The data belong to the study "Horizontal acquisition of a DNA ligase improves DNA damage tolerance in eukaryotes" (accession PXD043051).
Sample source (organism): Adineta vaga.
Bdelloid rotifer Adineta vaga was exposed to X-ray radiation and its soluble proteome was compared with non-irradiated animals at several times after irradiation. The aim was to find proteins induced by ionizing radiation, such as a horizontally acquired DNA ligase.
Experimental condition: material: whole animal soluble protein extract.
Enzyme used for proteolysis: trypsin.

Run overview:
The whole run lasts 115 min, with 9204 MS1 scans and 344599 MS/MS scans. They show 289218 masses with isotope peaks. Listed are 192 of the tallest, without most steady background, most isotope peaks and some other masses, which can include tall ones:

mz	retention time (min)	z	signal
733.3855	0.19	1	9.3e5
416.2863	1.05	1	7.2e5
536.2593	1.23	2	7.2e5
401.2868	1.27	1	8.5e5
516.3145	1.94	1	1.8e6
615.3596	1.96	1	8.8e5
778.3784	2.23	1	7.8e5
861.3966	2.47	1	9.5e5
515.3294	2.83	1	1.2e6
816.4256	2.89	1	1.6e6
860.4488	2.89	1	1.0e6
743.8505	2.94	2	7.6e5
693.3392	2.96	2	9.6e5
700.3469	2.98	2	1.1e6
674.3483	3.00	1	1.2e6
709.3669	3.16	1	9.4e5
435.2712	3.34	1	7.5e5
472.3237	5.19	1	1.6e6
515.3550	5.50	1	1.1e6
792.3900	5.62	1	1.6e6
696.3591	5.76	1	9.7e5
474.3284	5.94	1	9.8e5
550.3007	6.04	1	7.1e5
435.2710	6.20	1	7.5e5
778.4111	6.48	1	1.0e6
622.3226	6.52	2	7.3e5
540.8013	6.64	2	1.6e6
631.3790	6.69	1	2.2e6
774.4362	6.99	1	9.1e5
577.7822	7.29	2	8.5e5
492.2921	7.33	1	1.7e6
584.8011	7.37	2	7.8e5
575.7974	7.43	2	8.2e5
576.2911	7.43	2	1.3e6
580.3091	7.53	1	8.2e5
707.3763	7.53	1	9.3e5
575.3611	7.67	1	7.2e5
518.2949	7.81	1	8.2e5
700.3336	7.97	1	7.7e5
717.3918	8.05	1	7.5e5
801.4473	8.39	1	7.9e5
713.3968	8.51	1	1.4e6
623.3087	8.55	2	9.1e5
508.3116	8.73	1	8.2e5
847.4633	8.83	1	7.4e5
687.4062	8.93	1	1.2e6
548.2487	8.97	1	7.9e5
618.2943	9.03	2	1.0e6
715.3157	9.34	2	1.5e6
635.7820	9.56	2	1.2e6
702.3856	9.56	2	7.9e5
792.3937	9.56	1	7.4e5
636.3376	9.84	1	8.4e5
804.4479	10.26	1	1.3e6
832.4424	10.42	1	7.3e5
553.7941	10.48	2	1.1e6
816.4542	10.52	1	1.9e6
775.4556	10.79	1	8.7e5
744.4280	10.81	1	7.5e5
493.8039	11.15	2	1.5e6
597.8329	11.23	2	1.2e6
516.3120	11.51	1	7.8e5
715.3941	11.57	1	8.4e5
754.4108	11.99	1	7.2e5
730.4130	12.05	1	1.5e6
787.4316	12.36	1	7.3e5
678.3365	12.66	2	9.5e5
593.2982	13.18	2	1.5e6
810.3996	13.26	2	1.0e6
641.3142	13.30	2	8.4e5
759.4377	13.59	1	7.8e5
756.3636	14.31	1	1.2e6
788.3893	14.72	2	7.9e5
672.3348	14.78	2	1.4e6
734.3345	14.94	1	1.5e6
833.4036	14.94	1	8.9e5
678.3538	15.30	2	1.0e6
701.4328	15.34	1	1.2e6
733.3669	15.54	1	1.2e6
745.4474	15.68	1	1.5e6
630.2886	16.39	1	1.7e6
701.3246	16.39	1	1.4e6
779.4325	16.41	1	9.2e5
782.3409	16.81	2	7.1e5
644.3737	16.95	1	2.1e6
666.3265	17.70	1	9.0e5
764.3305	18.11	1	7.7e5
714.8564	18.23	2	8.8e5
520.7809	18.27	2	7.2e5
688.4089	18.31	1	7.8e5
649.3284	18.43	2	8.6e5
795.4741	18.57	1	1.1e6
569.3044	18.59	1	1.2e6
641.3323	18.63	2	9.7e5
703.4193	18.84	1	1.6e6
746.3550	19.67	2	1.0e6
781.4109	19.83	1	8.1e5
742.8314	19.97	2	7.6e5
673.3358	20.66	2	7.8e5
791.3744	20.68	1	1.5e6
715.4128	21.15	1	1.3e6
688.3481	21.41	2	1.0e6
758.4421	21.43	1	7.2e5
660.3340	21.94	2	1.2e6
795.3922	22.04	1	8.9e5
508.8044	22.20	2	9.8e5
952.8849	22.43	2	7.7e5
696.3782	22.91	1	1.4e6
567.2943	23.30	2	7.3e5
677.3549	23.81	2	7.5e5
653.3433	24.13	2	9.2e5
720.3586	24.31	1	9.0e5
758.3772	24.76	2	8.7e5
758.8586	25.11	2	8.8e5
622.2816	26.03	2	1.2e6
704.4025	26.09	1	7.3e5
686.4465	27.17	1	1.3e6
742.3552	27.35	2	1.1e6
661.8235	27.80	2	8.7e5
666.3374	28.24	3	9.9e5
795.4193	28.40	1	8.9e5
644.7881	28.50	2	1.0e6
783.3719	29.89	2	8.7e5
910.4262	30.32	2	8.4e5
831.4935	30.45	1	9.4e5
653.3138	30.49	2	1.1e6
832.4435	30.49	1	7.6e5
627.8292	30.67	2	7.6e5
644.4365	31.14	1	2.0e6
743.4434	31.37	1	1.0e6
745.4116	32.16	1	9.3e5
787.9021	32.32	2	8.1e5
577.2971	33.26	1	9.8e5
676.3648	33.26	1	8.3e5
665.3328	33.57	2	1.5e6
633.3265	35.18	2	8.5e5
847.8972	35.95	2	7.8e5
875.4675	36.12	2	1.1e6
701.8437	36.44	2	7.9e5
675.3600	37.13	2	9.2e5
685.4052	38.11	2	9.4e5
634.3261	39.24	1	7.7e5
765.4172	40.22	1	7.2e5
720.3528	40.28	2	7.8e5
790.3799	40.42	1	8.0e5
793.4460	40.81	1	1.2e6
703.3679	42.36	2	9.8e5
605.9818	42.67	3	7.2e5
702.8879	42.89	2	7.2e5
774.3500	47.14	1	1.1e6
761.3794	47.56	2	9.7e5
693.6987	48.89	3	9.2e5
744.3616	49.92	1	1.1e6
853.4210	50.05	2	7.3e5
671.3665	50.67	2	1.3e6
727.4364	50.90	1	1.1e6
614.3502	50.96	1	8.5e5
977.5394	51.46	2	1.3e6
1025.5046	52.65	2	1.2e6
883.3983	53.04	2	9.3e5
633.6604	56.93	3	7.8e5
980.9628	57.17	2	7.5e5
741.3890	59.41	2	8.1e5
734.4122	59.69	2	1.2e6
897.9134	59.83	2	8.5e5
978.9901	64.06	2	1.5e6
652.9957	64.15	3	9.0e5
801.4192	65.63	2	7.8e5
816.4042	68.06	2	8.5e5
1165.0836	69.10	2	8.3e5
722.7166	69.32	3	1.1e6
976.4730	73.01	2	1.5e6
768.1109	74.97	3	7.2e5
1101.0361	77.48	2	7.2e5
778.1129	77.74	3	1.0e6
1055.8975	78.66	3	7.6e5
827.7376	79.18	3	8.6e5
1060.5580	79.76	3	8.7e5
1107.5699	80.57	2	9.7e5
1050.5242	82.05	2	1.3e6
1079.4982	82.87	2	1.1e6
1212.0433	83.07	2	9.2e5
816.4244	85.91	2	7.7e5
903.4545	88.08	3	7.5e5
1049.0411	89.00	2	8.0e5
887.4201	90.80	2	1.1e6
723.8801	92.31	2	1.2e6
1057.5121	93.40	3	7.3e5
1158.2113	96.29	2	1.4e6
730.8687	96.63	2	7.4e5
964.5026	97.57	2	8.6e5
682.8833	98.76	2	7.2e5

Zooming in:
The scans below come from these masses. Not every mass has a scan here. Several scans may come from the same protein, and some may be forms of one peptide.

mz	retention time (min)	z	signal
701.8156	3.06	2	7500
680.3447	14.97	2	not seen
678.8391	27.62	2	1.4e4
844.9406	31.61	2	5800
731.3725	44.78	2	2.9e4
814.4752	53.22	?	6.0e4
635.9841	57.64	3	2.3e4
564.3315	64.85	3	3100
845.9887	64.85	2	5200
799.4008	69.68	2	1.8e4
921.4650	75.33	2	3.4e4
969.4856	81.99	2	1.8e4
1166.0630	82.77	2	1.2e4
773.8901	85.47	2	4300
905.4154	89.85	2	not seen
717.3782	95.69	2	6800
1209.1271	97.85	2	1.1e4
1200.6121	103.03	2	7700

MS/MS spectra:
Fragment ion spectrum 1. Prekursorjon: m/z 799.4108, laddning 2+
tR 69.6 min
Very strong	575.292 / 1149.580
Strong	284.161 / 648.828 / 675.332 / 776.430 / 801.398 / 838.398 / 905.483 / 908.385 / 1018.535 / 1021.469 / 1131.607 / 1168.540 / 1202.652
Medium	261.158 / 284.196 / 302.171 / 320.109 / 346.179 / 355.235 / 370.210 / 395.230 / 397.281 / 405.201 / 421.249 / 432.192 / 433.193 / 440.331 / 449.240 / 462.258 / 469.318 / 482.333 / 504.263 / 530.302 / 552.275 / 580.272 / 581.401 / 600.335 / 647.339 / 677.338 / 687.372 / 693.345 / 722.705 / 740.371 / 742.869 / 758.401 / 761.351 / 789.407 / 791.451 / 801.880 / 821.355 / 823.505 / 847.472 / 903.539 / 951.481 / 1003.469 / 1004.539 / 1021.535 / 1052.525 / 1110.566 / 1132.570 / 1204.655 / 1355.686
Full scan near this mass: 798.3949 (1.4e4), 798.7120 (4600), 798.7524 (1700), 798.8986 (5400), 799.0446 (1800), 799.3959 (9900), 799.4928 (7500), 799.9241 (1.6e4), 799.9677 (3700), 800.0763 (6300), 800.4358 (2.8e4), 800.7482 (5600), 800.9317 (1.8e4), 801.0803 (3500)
Proposed sequence: TSLFPTIYGNDEIK
ID confidence: 0.99
Close rivals: -
Interpreted peaks:
- y4, 504.263
- y6, 675.332
- y7, 838.398
- y8, 951.481
- y9, 1052.525
- y10, 1149.580
- y10^2, 575.292
- y11^2, 648.828
- b3, 302.171
- b4, 449.240
- b6, 647.339
- y13-17^2, 740.371
- b3-18, 284.161
- b8-18, 905.483
- internal-FPT, 346.179

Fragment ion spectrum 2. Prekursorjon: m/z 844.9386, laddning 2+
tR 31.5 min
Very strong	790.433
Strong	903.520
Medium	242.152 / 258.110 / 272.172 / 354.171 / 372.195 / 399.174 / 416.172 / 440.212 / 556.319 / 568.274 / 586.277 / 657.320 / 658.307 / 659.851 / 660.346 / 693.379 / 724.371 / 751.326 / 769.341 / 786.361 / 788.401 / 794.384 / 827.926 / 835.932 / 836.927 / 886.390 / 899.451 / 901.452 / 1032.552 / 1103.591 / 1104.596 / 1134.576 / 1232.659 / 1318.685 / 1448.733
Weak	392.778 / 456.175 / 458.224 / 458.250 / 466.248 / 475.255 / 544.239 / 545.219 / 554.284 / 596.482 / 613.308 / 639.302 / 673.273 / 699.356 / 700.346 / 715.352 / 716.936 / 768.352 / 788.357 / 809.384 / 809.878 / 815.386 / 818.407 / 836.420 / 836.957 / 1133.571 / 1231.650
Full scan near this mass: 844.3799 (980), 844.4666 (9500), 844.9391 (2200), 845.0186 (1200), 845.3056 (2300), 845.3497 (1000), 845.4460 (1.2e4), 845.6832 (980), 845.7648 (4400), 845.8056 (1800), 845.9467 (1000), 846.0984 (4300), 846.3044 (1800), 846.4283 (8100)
Proposed sequence: IQESQAELPHGNIPR
ID confidence: 0.99
Close rivals: -
Interpreted peaks:
- y2, 272.172
- y5, 556.319
- y6, 693.379
- y7, 790.433
- y8, 903.520
- y9, 1032.552
- y10, 1103.591
- y11, 1231.650
- y12, 1318.685
- y12^2, 659.851
- y13^2, 724.371
- y14^2, 788.401
- b2, 242.152
- b4, 458.224
- b5, 586.277
- b6, 657.320
- b7, 786.361
- b8, 899.451
- b10, 1133.571
- y13-18^2, 715.352
- b3-17, 354.171
- b4-18, 440.212
- b5-18, 568.274
- b6-18, 639.302
- b7-18, 768.352
- b7-17, 769.341
- b13-18^2, 700.346
- precursor-18^2, 835.932
- precursor-17^2, 836.420
- internal-QE, 258.110
- y12^2 13C, 660.346
- y10 13C, 1104.596
- y11 13C, 1232.659

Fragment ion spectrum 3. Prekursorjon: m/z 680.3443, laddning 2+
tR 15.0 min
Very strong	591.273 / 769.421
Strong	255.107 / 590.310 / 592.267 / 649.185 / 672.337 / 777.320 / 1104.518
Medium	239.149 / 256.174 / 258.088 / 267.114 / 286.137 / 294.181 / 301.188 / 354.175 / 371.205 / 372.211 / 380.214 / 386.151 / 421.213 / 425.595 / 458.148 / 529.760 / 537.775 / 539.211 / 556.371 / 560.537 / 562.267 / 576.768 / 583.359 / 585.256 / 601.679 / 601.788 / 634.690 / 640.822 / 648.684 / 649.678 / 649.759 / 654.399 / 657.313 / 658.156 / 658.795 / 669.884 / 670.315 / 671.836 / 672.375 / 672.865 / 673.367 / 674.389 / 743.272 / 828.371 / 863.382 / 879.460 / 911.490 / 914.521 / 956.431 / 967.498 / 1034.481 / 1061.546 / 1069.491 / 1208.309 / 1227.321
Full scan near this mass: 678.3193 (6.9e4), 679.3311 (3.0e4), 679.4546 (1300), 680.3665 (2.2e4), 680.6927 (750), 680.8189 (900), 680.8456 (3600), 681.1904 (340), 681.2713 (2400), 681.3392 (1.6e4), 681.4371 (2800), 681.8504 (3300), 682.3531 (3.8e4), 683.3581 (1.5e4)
Proposed sequence: VRDVLADQC[Carbamidomethyl]QR
ID confidence: 0.99
Close rivals: -
Interpreted peaks:
- y4, 591.273
- y6, 777.320
- y9, 1104.518
- b2, 256.174
- b3, 371.205
- b5, 583.359
- b6, 654.399
- b7, 769.421
- b2-17, 239.149
- b3-17, 354.175
- b8-18, 879.460
- precursor-17^2, 671.836

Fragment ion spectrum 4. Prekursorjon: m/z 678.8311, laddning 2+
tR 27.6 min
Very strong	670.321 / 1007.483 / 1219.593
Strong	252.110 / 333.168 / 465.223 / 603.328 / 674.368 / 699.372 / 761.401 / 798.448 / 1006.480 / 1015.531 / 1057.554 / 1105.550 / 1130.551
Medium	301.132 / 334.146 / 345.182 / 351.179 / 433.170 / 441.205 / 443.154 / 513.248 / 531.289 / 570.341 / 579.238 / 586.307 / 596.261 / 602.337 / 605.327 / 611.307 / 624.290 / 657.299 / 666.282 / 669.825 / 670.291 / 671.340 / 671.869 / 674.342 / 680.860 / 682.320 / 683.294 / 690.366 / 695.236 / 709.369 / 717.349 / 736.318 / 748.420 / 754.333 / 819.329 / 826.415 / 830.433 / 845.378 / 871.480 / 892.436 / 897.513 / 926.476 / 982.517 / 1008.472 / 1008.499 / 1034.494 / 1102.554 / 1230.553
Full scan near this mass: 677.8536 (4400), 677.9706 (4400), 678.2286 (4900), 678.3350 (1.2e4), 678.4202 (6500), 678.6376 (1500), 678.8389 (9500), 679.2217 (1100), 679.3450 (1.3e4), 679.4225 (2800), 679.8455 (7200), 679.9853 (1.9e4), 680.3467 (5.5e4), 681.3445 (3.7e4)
Proposed sequence: HNVNMSAPIMSR
ID confidence: 0.99
Close rivals: -
Interpreted peaks:
- y5, 603.328
- y6, 674.368
- y7, 761.401
- y8, 892.436
- y9, 1006.480
- y10, 1105.550
- y11, 1219.593
- b2, 252.110
- b3, 351.179
- b4, 465.223
- b5, 596.261
- b6, 683.294
- b7, 754.333
- y5-17, 586.307
- b3-18, 333.168
- b3-17, 334.146
- b5-17, 579.238
- b7-18, 736.318
- precursor-18^2, 669.825
- precursor-17^2, 670.321

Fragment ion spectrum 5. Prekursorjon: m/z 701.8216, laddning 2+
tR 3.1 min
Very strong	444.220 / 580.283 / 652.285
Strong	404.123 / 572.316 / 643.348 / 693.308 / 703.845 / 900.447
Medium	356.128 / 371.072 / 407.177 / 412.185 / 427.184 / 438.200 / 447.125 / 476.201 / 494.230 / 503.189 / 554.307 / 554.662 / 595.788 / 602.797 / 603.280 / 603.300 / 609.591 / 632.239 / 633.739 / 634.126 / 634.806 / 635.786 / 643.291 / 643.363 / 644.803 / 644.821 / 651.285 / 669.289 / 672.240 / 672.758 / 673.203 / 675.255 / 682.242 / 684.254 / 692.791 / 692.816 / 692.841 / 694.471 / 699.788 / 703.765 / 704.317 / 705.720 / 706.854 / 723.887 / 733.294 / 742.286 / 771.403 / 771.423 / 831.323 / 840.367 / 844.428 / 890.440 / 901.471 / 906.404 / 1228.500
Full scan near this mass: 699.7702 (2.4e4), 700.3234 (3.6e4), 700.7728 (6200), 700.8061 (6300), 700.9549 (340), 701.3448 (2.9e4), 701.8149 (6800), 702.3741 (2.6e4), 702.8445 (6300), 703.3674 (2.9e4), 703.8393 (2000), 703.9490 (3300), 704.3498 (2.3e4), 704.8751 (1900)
Proposed sequence: NEC[Carbamidomethyl]VEQAKPGDR
ID confidence: 0.99
Close rivals: -
Interpreted peaks:
- y4, 444.220
- y5, 572.316
- y6, 643.348
- y7, 771.403
- y8, 900.447
- y10^2, 580.283
- y11^2, 644.803
- b3, 404.123
- b4, 503.189
- b5, 632.239
- b7, 831.323
- y5-18, 554.307
- y11-18^2, 635.786
- b6-18, 742.286
- precursor-18^2, 692.816
- precursor-17^2, 693.308

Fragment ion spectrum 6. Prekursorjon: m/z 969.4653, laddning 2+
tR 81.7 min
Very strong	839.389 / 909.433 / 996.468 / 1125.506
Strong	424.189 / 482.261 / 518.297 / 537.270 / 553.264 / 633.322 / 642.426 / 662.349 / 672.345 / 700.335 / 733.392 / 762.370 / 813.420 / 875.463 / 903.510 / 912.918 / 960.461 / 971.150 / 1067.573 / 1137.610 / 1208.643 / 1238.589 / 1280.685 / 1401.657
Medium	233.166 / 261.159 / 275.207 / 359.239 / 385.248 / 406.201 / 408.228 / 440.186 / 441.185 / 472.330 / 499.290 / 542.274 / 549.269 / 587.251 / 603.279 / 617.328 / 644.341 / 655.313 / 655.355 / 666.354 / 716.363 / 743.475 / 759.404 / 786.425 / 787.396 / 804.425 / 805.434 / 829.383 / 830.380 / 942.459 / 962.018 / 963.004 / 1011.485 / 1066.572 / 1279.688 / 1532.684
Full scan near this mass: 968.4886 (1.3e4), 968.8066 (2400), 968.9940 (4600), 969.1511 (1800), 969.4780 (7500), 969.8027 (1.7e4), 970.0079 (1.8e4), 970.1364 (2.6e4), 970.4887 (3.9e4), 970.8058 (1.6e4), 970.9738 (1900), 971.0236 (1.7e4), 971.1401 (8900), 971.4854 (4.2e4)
Proposed sequence: no peptide assigned

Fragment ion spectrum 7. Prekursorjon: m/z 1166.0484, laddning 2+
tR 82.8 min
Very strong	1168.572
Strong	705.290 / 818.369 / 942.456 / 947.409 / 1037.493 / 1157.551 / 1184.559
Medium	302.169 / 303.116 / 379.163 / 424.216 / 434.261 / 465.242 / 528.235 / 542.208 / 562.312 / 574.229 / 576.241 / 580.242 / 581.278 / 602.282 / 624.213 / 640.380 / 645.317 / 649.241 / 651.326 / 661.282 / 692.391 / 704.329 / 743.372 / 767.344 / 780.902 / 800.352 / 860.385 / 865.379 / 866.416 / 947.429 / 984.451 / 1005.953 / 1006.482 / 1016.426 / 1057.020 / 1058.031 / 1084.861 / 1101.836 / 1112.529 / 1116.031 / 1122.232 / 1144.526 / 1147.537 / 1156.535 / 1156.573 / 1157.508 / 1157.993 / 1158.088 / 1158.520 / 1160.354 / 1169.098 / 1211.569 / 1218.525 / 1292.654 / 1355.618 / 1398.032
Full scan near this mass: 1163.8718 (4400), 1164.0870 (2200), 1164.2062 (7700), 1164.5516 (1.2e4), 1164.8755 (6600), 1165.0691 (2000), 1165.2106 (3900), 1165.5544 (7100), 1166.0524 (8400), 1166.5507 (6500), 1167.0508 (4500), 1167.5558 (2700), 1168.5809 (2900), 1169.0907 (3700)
Proposed sequence: SMTQQELESLFADSGC[Carbamidomethyl]IISSK
ID confidence: 0.99
Close rivals: -
Interpreted peaks:
- y4, 434.261
- y10, 1037.493
- y11, 1184.559
- y17^2, 942.456
- y18^2, 1006.482
- y19^2, 1057.020
- b5, 576.241
- b6, 705.290
- b7, 818.369
- b8, 947.409
- b10, 1147.537
- b7-18, 800.352
- b9-18, 1016.426
- precursor-17^2, 1157.551

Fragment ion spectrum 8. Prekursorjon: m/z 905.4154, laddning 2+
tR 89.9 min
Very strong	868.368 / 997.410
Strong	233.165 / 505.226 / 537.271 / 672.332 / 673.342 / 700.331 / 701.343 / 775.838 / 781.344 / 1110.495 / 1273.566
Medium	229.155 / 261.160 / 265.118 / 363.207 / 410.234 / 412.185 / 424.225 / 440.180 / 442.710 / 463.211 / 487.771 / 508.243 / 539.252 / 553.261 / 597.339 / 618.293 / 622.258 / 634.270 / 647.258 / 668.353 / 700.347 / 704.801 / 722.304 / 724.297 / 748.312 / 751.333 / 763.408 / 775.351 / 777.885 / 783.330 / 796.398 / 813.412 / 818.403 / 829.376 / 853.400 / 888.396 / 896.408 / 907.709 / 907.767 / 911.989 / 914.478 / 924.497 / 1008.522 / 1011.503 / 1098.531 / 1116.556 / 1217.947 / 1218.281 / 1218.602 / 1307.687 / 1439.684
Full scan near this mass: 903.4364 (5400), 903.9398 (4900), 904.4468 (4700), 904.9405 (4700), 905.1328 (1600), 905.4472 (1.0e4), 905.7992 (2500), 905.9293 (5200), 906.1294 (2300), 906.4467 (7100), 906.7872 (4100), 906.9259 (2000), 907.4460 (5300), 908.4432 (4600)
Proposed sequence: no peptide assigned

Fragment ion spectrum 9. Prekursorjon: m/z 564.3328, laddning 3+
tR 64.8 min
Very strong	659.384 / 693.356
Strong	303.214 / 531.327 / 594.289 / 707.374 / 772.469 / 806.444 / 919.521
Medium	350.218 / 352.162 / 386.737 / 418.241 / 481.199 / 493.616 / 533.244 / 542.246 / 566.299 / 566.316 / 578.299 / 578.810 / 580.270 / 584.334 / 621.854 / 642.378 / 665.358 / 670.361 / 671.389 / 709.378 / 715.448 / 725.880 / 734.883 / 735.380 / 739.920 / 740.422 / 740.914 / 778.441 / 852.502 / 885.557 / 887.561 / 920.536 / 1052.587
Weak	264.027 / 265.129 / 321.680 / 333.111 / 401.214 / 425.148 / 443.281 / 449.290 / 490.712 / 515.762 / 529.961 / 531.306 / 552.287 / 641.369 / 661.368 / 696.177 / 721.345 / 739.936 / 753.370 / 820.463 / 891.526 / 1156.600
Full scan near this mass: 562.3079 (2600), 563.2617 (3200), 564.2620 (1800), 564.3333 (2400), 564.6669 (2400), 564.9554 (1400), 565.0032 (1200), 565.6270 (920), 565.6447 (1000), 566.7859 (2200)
Proposed sequence: LVHVDEILIQLDKR
ID confidence: 0.99
Close rivals: -
Interpreted peaks:
- y2, 303.214
- y3, 418.241
- y4, 531.327
- y5, 659.384
- y6, 772.469
- y6^2, 386.737
- y7, 885.557
- y7^2, 443.281
- y10^2, 621.854
- y11^2, 671.389
- y12^2, 739.920
- y12^3, 493.616
- b3, 350.218
- b4, 449.290
- b6, 693.356
- b7, 806.444
- b8, 919.521
- y3-17, 401.214
- y5-18, 641.369
- y5-17^2, 321.680
- a6, 665.358
- a7, 778.441
- a8, 891.526
- internal-HVD, 352.162

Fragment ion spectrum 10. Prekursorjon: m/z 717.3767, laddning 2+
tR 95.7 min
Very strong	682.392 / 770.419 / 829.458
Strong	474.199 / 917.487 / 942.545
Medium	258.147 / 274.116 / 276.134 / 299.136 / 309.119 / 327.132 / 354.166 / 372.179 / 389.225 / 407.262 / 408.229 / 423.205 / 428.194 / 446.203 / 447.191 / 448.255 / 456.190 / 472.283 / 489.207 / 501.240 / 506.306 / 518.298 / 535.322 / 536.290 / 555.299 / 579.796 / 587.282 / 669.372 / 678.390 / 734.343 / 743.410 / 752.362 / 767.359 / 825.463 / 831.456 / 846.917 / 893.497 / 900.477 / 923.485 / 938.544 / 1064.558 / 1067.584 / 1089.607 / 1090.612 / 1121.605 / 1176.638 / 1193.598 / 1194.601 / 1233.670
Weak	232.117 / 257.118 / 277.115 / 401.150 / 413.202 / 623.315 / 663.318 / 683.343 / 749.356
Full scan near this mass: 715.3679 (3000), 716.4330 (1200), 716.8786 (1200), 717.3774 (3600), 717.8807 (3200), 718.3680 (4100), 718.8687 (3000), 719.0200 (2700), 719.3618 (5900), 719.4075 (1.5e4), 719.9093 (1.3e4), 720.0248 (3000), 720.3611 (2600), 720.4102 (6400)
Proposed sequence: EAGSFLFFQLFK
ID confidence: 0.99
Close rivals: -
Interpreted peaks:
- y3, 407.262
- y4, 535.322
- y5, 682.392
- y6, 829.458
- y7, 942.545
- y8, 1089.607
- y9, 1176.638
- y10, 1233.670
- b7, 752.362
- y4-17, 518.298
- b4-18, 327.132
- b5-18, 474.199
- b6-18, 587.282
- b7-18, 734.343
- internal-FLF, 408.229
- internal-FFQ, 423.205
- y8 13C, 1090.612

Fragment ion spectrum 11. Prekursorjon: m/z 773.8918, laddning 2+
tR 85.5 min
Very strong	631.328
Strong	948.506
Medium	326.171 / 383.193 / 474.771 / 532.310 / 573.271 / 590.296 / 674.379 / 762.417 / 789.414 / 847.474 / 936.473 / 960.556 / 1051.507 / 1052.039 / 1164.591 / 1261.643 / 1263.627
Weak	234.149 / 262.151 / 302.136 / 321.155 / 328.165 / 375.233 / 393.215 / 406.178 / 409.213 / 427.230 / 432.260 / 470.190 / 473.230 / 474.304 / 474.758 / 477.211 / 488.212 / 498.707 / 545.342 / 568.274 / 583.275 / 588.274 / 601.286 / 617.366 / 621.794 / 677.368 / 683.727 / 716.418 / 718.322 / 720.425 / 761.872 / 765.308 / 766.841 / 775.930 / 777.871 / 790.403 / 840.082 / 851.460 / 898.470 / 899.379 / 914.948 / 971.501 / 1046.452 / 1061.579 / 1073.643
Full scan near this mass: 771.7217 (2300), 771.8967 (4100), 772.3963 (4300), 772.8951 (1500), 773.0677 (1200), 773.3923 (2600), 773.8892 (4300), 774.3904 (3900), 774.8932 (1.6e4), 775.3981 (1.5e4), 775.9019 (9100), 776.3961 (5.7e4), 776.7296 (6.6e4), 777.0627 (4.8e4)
Proposed sequence: DGIPIDFDELGISR
ID confidence: 0.99
Close rivals: -
Interpreted peaks:
- y2, 262.151
- y3, 375.233
- y4, 432.260
- y5, 545.342
- y6, 674.379
- y7, 789.414
- y8, 936.473
- y9, 1051.507
- y10, 1164.591
- y11, 1261.643
- y11^2, 631.328
- b4, 383.193
- internal-PID, 326.171

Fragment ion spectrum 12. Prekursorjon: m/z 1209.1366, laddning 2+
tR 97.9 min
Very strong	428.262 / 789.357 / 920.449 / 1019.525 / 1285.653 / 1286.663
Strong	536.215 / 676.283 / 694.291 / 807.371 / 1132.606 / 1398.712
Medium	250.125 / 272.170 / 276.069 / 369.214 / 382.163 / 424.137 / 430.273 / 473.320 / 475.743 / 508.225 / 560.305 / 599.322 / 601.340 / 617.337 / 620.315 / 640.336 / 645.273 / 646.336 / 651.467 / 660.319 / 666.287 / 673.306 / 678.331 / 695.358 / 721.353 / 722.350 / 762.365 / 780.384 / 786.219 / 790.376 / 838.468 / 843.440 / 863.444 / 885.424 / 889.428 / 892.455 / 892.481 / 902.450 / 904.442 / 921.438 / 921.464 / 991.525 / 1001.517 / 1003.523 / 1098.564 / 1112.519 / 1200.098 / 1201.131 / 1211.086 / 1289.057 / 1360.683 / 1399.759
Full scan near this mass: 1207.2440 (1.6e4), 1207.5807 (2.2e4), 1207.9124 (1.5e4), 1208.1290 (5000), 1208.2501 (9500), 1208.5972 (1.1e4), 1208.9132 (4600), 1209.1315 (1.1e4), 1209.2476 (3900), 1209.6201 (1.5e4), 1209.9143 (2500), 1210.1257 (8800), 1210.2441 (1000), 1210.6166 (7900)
Proposed sequence: C[Carbamidomethyl]DFIGTLIVLPDVSQLSMPGVR
ID confidence: 0.90
Close rivals: -
Interpreted peaks:
- y4, 428.262
- y6, 646.336
- y12, 1285.653
- b2, 276.069
- b4, 536.215
- b6, 694.291
- b7, 807.371
- b8, 920.449
- b9, 1019.525
- b10, 1132.606
- b6-18, 676.283
- b7-18, 789.357
- b8-18, 902.450
- b9-18, 1001.517
- a4, 508.225
- a8, 892.455
- a9, 991.525
- y12 13C, 1286.663

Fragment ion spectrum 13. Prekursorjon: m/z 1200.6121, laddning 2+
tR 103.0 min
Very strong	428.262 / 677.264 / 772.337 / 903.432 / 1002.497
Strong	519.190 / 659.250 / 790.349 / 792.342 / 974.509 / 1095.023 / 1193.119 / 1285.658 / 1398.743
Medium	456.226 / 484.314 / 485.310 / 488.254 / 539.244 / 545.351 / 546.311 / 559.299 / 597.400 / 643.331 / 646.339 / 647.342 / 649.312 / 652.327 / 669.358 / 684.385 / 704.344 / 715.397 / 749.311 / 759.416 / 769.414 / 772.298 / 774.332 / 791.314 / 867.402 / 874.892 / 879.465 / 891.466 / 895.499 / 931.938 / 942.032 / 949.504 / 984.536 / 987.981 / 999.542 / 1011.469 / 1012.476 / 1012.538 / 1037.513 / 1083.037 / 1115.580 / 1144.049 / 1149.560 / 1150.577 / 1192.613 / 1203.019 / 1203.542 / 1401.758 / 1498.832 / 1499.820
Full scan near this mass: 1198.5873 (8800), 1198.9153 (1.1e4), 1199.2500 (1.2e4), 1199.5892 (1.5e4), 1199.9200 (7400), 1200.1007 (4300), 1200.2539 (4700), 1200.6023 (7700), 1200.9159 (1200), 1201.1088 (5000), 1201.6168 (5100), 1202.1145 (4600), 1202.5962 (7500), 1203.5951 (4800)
Against scan 12, the neutral mass is about 17.05 Da lighter. The peaks in common include scan 12's y4, y6 and y12. Moved by the same mass: scan 12's b9 to 1002.497, b10 to 1115.580.
Proposed sequence: C[Pyro-carbamidomethyl]DFIGTLIVLPDVSQLSMPGVR
ID confidence: 0.70
Close rivals: something else [0.30]
Interpreted peaks:
- y4, 428.262
- y5, 559.299
- y6, 646.339
- y7, 759.416
- y9, 974.509
- y12, 1285.658
- y12^2, 643.331
- y13, 1398.743
- b4, 519.190
- b6, 677.264
- b7, 790.349
- b8, 903.432
- b9, 1002.497
- b10, 1115.580
- b6-18, 659.250
- b7-18, 772.337

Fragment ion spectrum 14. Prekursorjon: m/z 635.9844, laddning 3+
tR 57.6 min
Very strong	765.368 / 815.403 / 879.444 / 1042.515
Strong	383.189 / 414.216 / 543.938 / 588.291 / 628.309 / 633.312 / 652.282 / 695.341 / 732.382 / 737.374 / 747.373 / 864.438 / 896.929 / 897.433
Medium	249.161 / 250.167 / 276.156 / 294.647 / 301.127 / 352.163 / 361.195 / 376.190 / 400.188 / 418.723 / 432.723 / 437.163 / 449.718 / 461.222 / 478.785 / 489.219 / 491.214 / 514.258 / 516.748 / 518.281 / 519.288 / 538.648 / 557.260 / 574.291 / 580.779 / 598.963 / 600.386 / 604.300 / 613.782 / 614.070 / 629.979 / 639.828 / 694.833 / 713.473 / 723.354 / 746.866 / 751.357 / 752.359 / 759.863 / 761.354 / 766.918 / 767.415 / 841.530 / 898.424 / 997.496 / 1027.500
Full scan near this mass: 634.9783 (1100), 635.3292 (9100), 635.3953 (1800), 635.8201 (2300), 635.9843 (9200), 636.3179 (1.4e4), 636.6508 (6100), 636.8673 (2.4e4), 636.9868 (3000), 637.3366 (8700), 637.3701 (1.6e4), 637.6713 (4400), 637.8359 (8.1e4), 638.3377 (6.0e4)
Proposed sequence: not identified

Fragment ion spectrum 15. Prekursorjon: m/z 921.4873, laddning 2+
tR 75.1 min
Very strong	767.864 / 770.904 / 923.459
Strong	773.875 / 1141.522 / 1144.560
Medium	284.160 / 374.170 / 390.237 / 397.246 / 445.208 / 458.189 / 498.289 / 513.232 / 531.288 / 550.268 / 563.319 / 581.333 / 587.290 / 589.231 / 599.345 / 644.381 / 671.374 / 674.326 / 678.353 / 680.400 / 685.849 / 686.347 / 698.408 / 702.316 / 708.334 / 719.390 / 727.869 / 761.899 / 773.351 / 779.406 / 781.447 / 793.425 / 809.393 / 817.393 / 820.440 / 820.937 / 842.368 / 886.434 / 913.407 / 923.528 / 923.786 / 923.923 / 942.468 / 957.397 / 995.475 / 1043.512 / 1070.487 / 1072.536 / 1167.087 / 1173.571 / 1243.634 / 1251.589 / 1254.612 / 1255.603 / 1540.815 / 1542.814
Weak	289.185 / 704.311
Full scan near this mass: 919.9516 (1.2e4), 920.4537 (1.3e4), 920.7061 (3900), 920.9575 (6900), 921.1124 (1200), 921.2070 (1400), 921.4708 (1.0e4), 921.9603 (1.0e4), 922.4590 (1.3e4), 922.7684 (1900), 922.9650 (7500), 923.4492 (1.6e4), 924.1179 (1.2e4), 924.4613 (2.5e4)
Proposed sequence: unassigned

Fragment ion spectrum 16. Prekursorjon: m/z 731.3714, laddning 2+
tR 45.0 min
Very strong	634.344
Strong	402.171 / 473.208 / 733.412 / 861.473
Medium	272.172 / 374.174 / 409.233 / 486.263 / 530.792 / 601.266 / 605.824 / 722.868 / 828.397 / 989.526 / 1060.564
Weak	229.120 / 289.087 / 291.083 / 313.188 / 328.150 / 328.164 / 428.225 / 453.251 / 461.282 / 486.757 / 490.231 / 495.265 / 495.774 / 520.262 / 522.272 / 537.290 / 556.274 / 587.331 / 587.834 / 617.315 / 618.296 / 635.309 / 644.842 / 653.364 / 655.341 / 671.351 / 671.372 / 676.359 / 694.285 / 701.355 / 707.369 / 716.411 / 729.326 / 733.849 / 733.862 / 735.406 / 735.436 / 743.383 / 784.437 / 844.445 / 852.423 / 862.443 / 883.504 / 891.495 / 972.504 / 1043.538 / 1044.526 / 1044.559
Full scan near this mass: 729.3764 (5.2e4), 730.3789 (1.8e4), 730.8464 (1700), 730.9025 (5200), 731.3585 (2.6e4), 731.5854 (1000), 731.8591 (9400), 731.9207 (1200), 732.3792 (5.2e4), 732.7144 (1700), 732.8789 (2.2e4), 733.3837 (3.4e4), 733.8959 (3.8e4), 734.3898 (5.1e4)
Proposed sequence: [Acetyl]-MDIAQQVPQHPR
ID confidence: 0.99
Close rivals: -
Interpreted peaks:
- y2, 272.172
- y3, 409.233
- y4, 537.290
- y5, 634.344
- y6, 733.412
- y7, 861.473
- y8, 989.526
- y8^2, 495.265
- y9, 1060.564
- y9^2, 530.792
- y10^2, 587.331
- y11^2, 644.842
- b2, 289.087
- b3, 402.171
- b4, 473.208
- b5, 601.266
- b6, 729.326
- b7, 828.397
- y4-17, 520.262
- y5-17, 617.315
- y7-17, 844.445
- y8-17, 972.504
- y8-17^2, 486.757
- y9-17, 1043.538
- y9-17^2, 522.272
- b11-18^2, 635.309
- a3, 374.174
- internal-DI, 229.120
- internal-IAQ, 313.188
- internal-AQQ, 328.164
- y10^2 13C, 587.834

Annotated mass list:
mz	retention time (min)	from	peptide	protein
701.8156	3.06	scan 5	NEC[Carbamidomethyl]VEQAKPGDR	DNA replication licensing factor MCM6 (A0A814RQH1)
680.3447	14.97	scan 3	VRDVLADQC[Carbamidomethyl]QR	DNA replication licensing factor MCM6 (A0A814RQH1)
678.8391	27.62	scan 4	HNVNMSAPIMSR	a variant or close relative of DNA replication licensing factor MCM6 (A0A814RQH1)
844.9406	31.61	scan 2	IQESQAELPHGNIPR	DNA replication licensing factor MCM6 (A0A814RQH1)
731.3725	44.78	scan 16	[Acetyl]-MDIAQQVPQHPR	DNA replication licensing factor MCM6 (A0A814RQH1)
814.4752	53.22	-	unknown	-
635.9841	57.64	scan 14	unknown	-
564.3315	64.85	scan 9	LVHVDEILIQLDKR	DNA replication licensing factor MCM6 (A0A814RQH1)
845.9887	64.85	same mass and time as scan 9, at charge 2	LVHVDEILIQLDKR	DNA replication licensing factor MCM6 (A0A814RQH1)
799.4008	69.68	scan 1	TSLFPTIYGNDEIK	DNA replication licensing factor MCM6 (A0A814RQH1)
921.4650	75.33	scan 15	unknown	-
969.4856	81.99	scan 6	unknown	-
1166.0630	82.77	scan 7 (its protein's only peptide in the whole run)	SMTQQELESLFADSGC[Carbamidomethyl]IISSK	RRM domain-containing protein (A0A816DDS4) (rests on one peptide)
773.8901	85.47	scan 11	DGIPIDFDELGISR	Ig-like domain-containing protein (A0A813PK81)
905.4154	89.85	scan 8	unknown	-
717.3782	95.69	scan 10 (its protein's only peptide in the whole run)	EAGSFLFFQLFK	ADP ribosyltransferase domain-containing protein (A0A814PTV9) (rests on one peptide)
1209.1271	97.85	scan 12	C[Carbamidomethyl]DFIGTLIVLPDVSQLSMPGVR	DNA replication licensing factor MCM6 (A0A814RQH1)
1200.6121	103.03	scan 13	C[Pyro-carbamidomethyl]DFIGTLIVLPDVSQLSMPGVR (uncertain)	DNA replication licensing factor MCM6 (A0A814RQH1), if the peptide is right

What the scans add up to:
- Scans 1, 2, 3, 4, 5, 9, 12 and 16: 8 peptides of DNA replication licensing factor MCM6 (XAT740_LOCUS20148, A0A814RQH1, Adineta ricciae) or of its close relatives. Scan 13 may belong here too.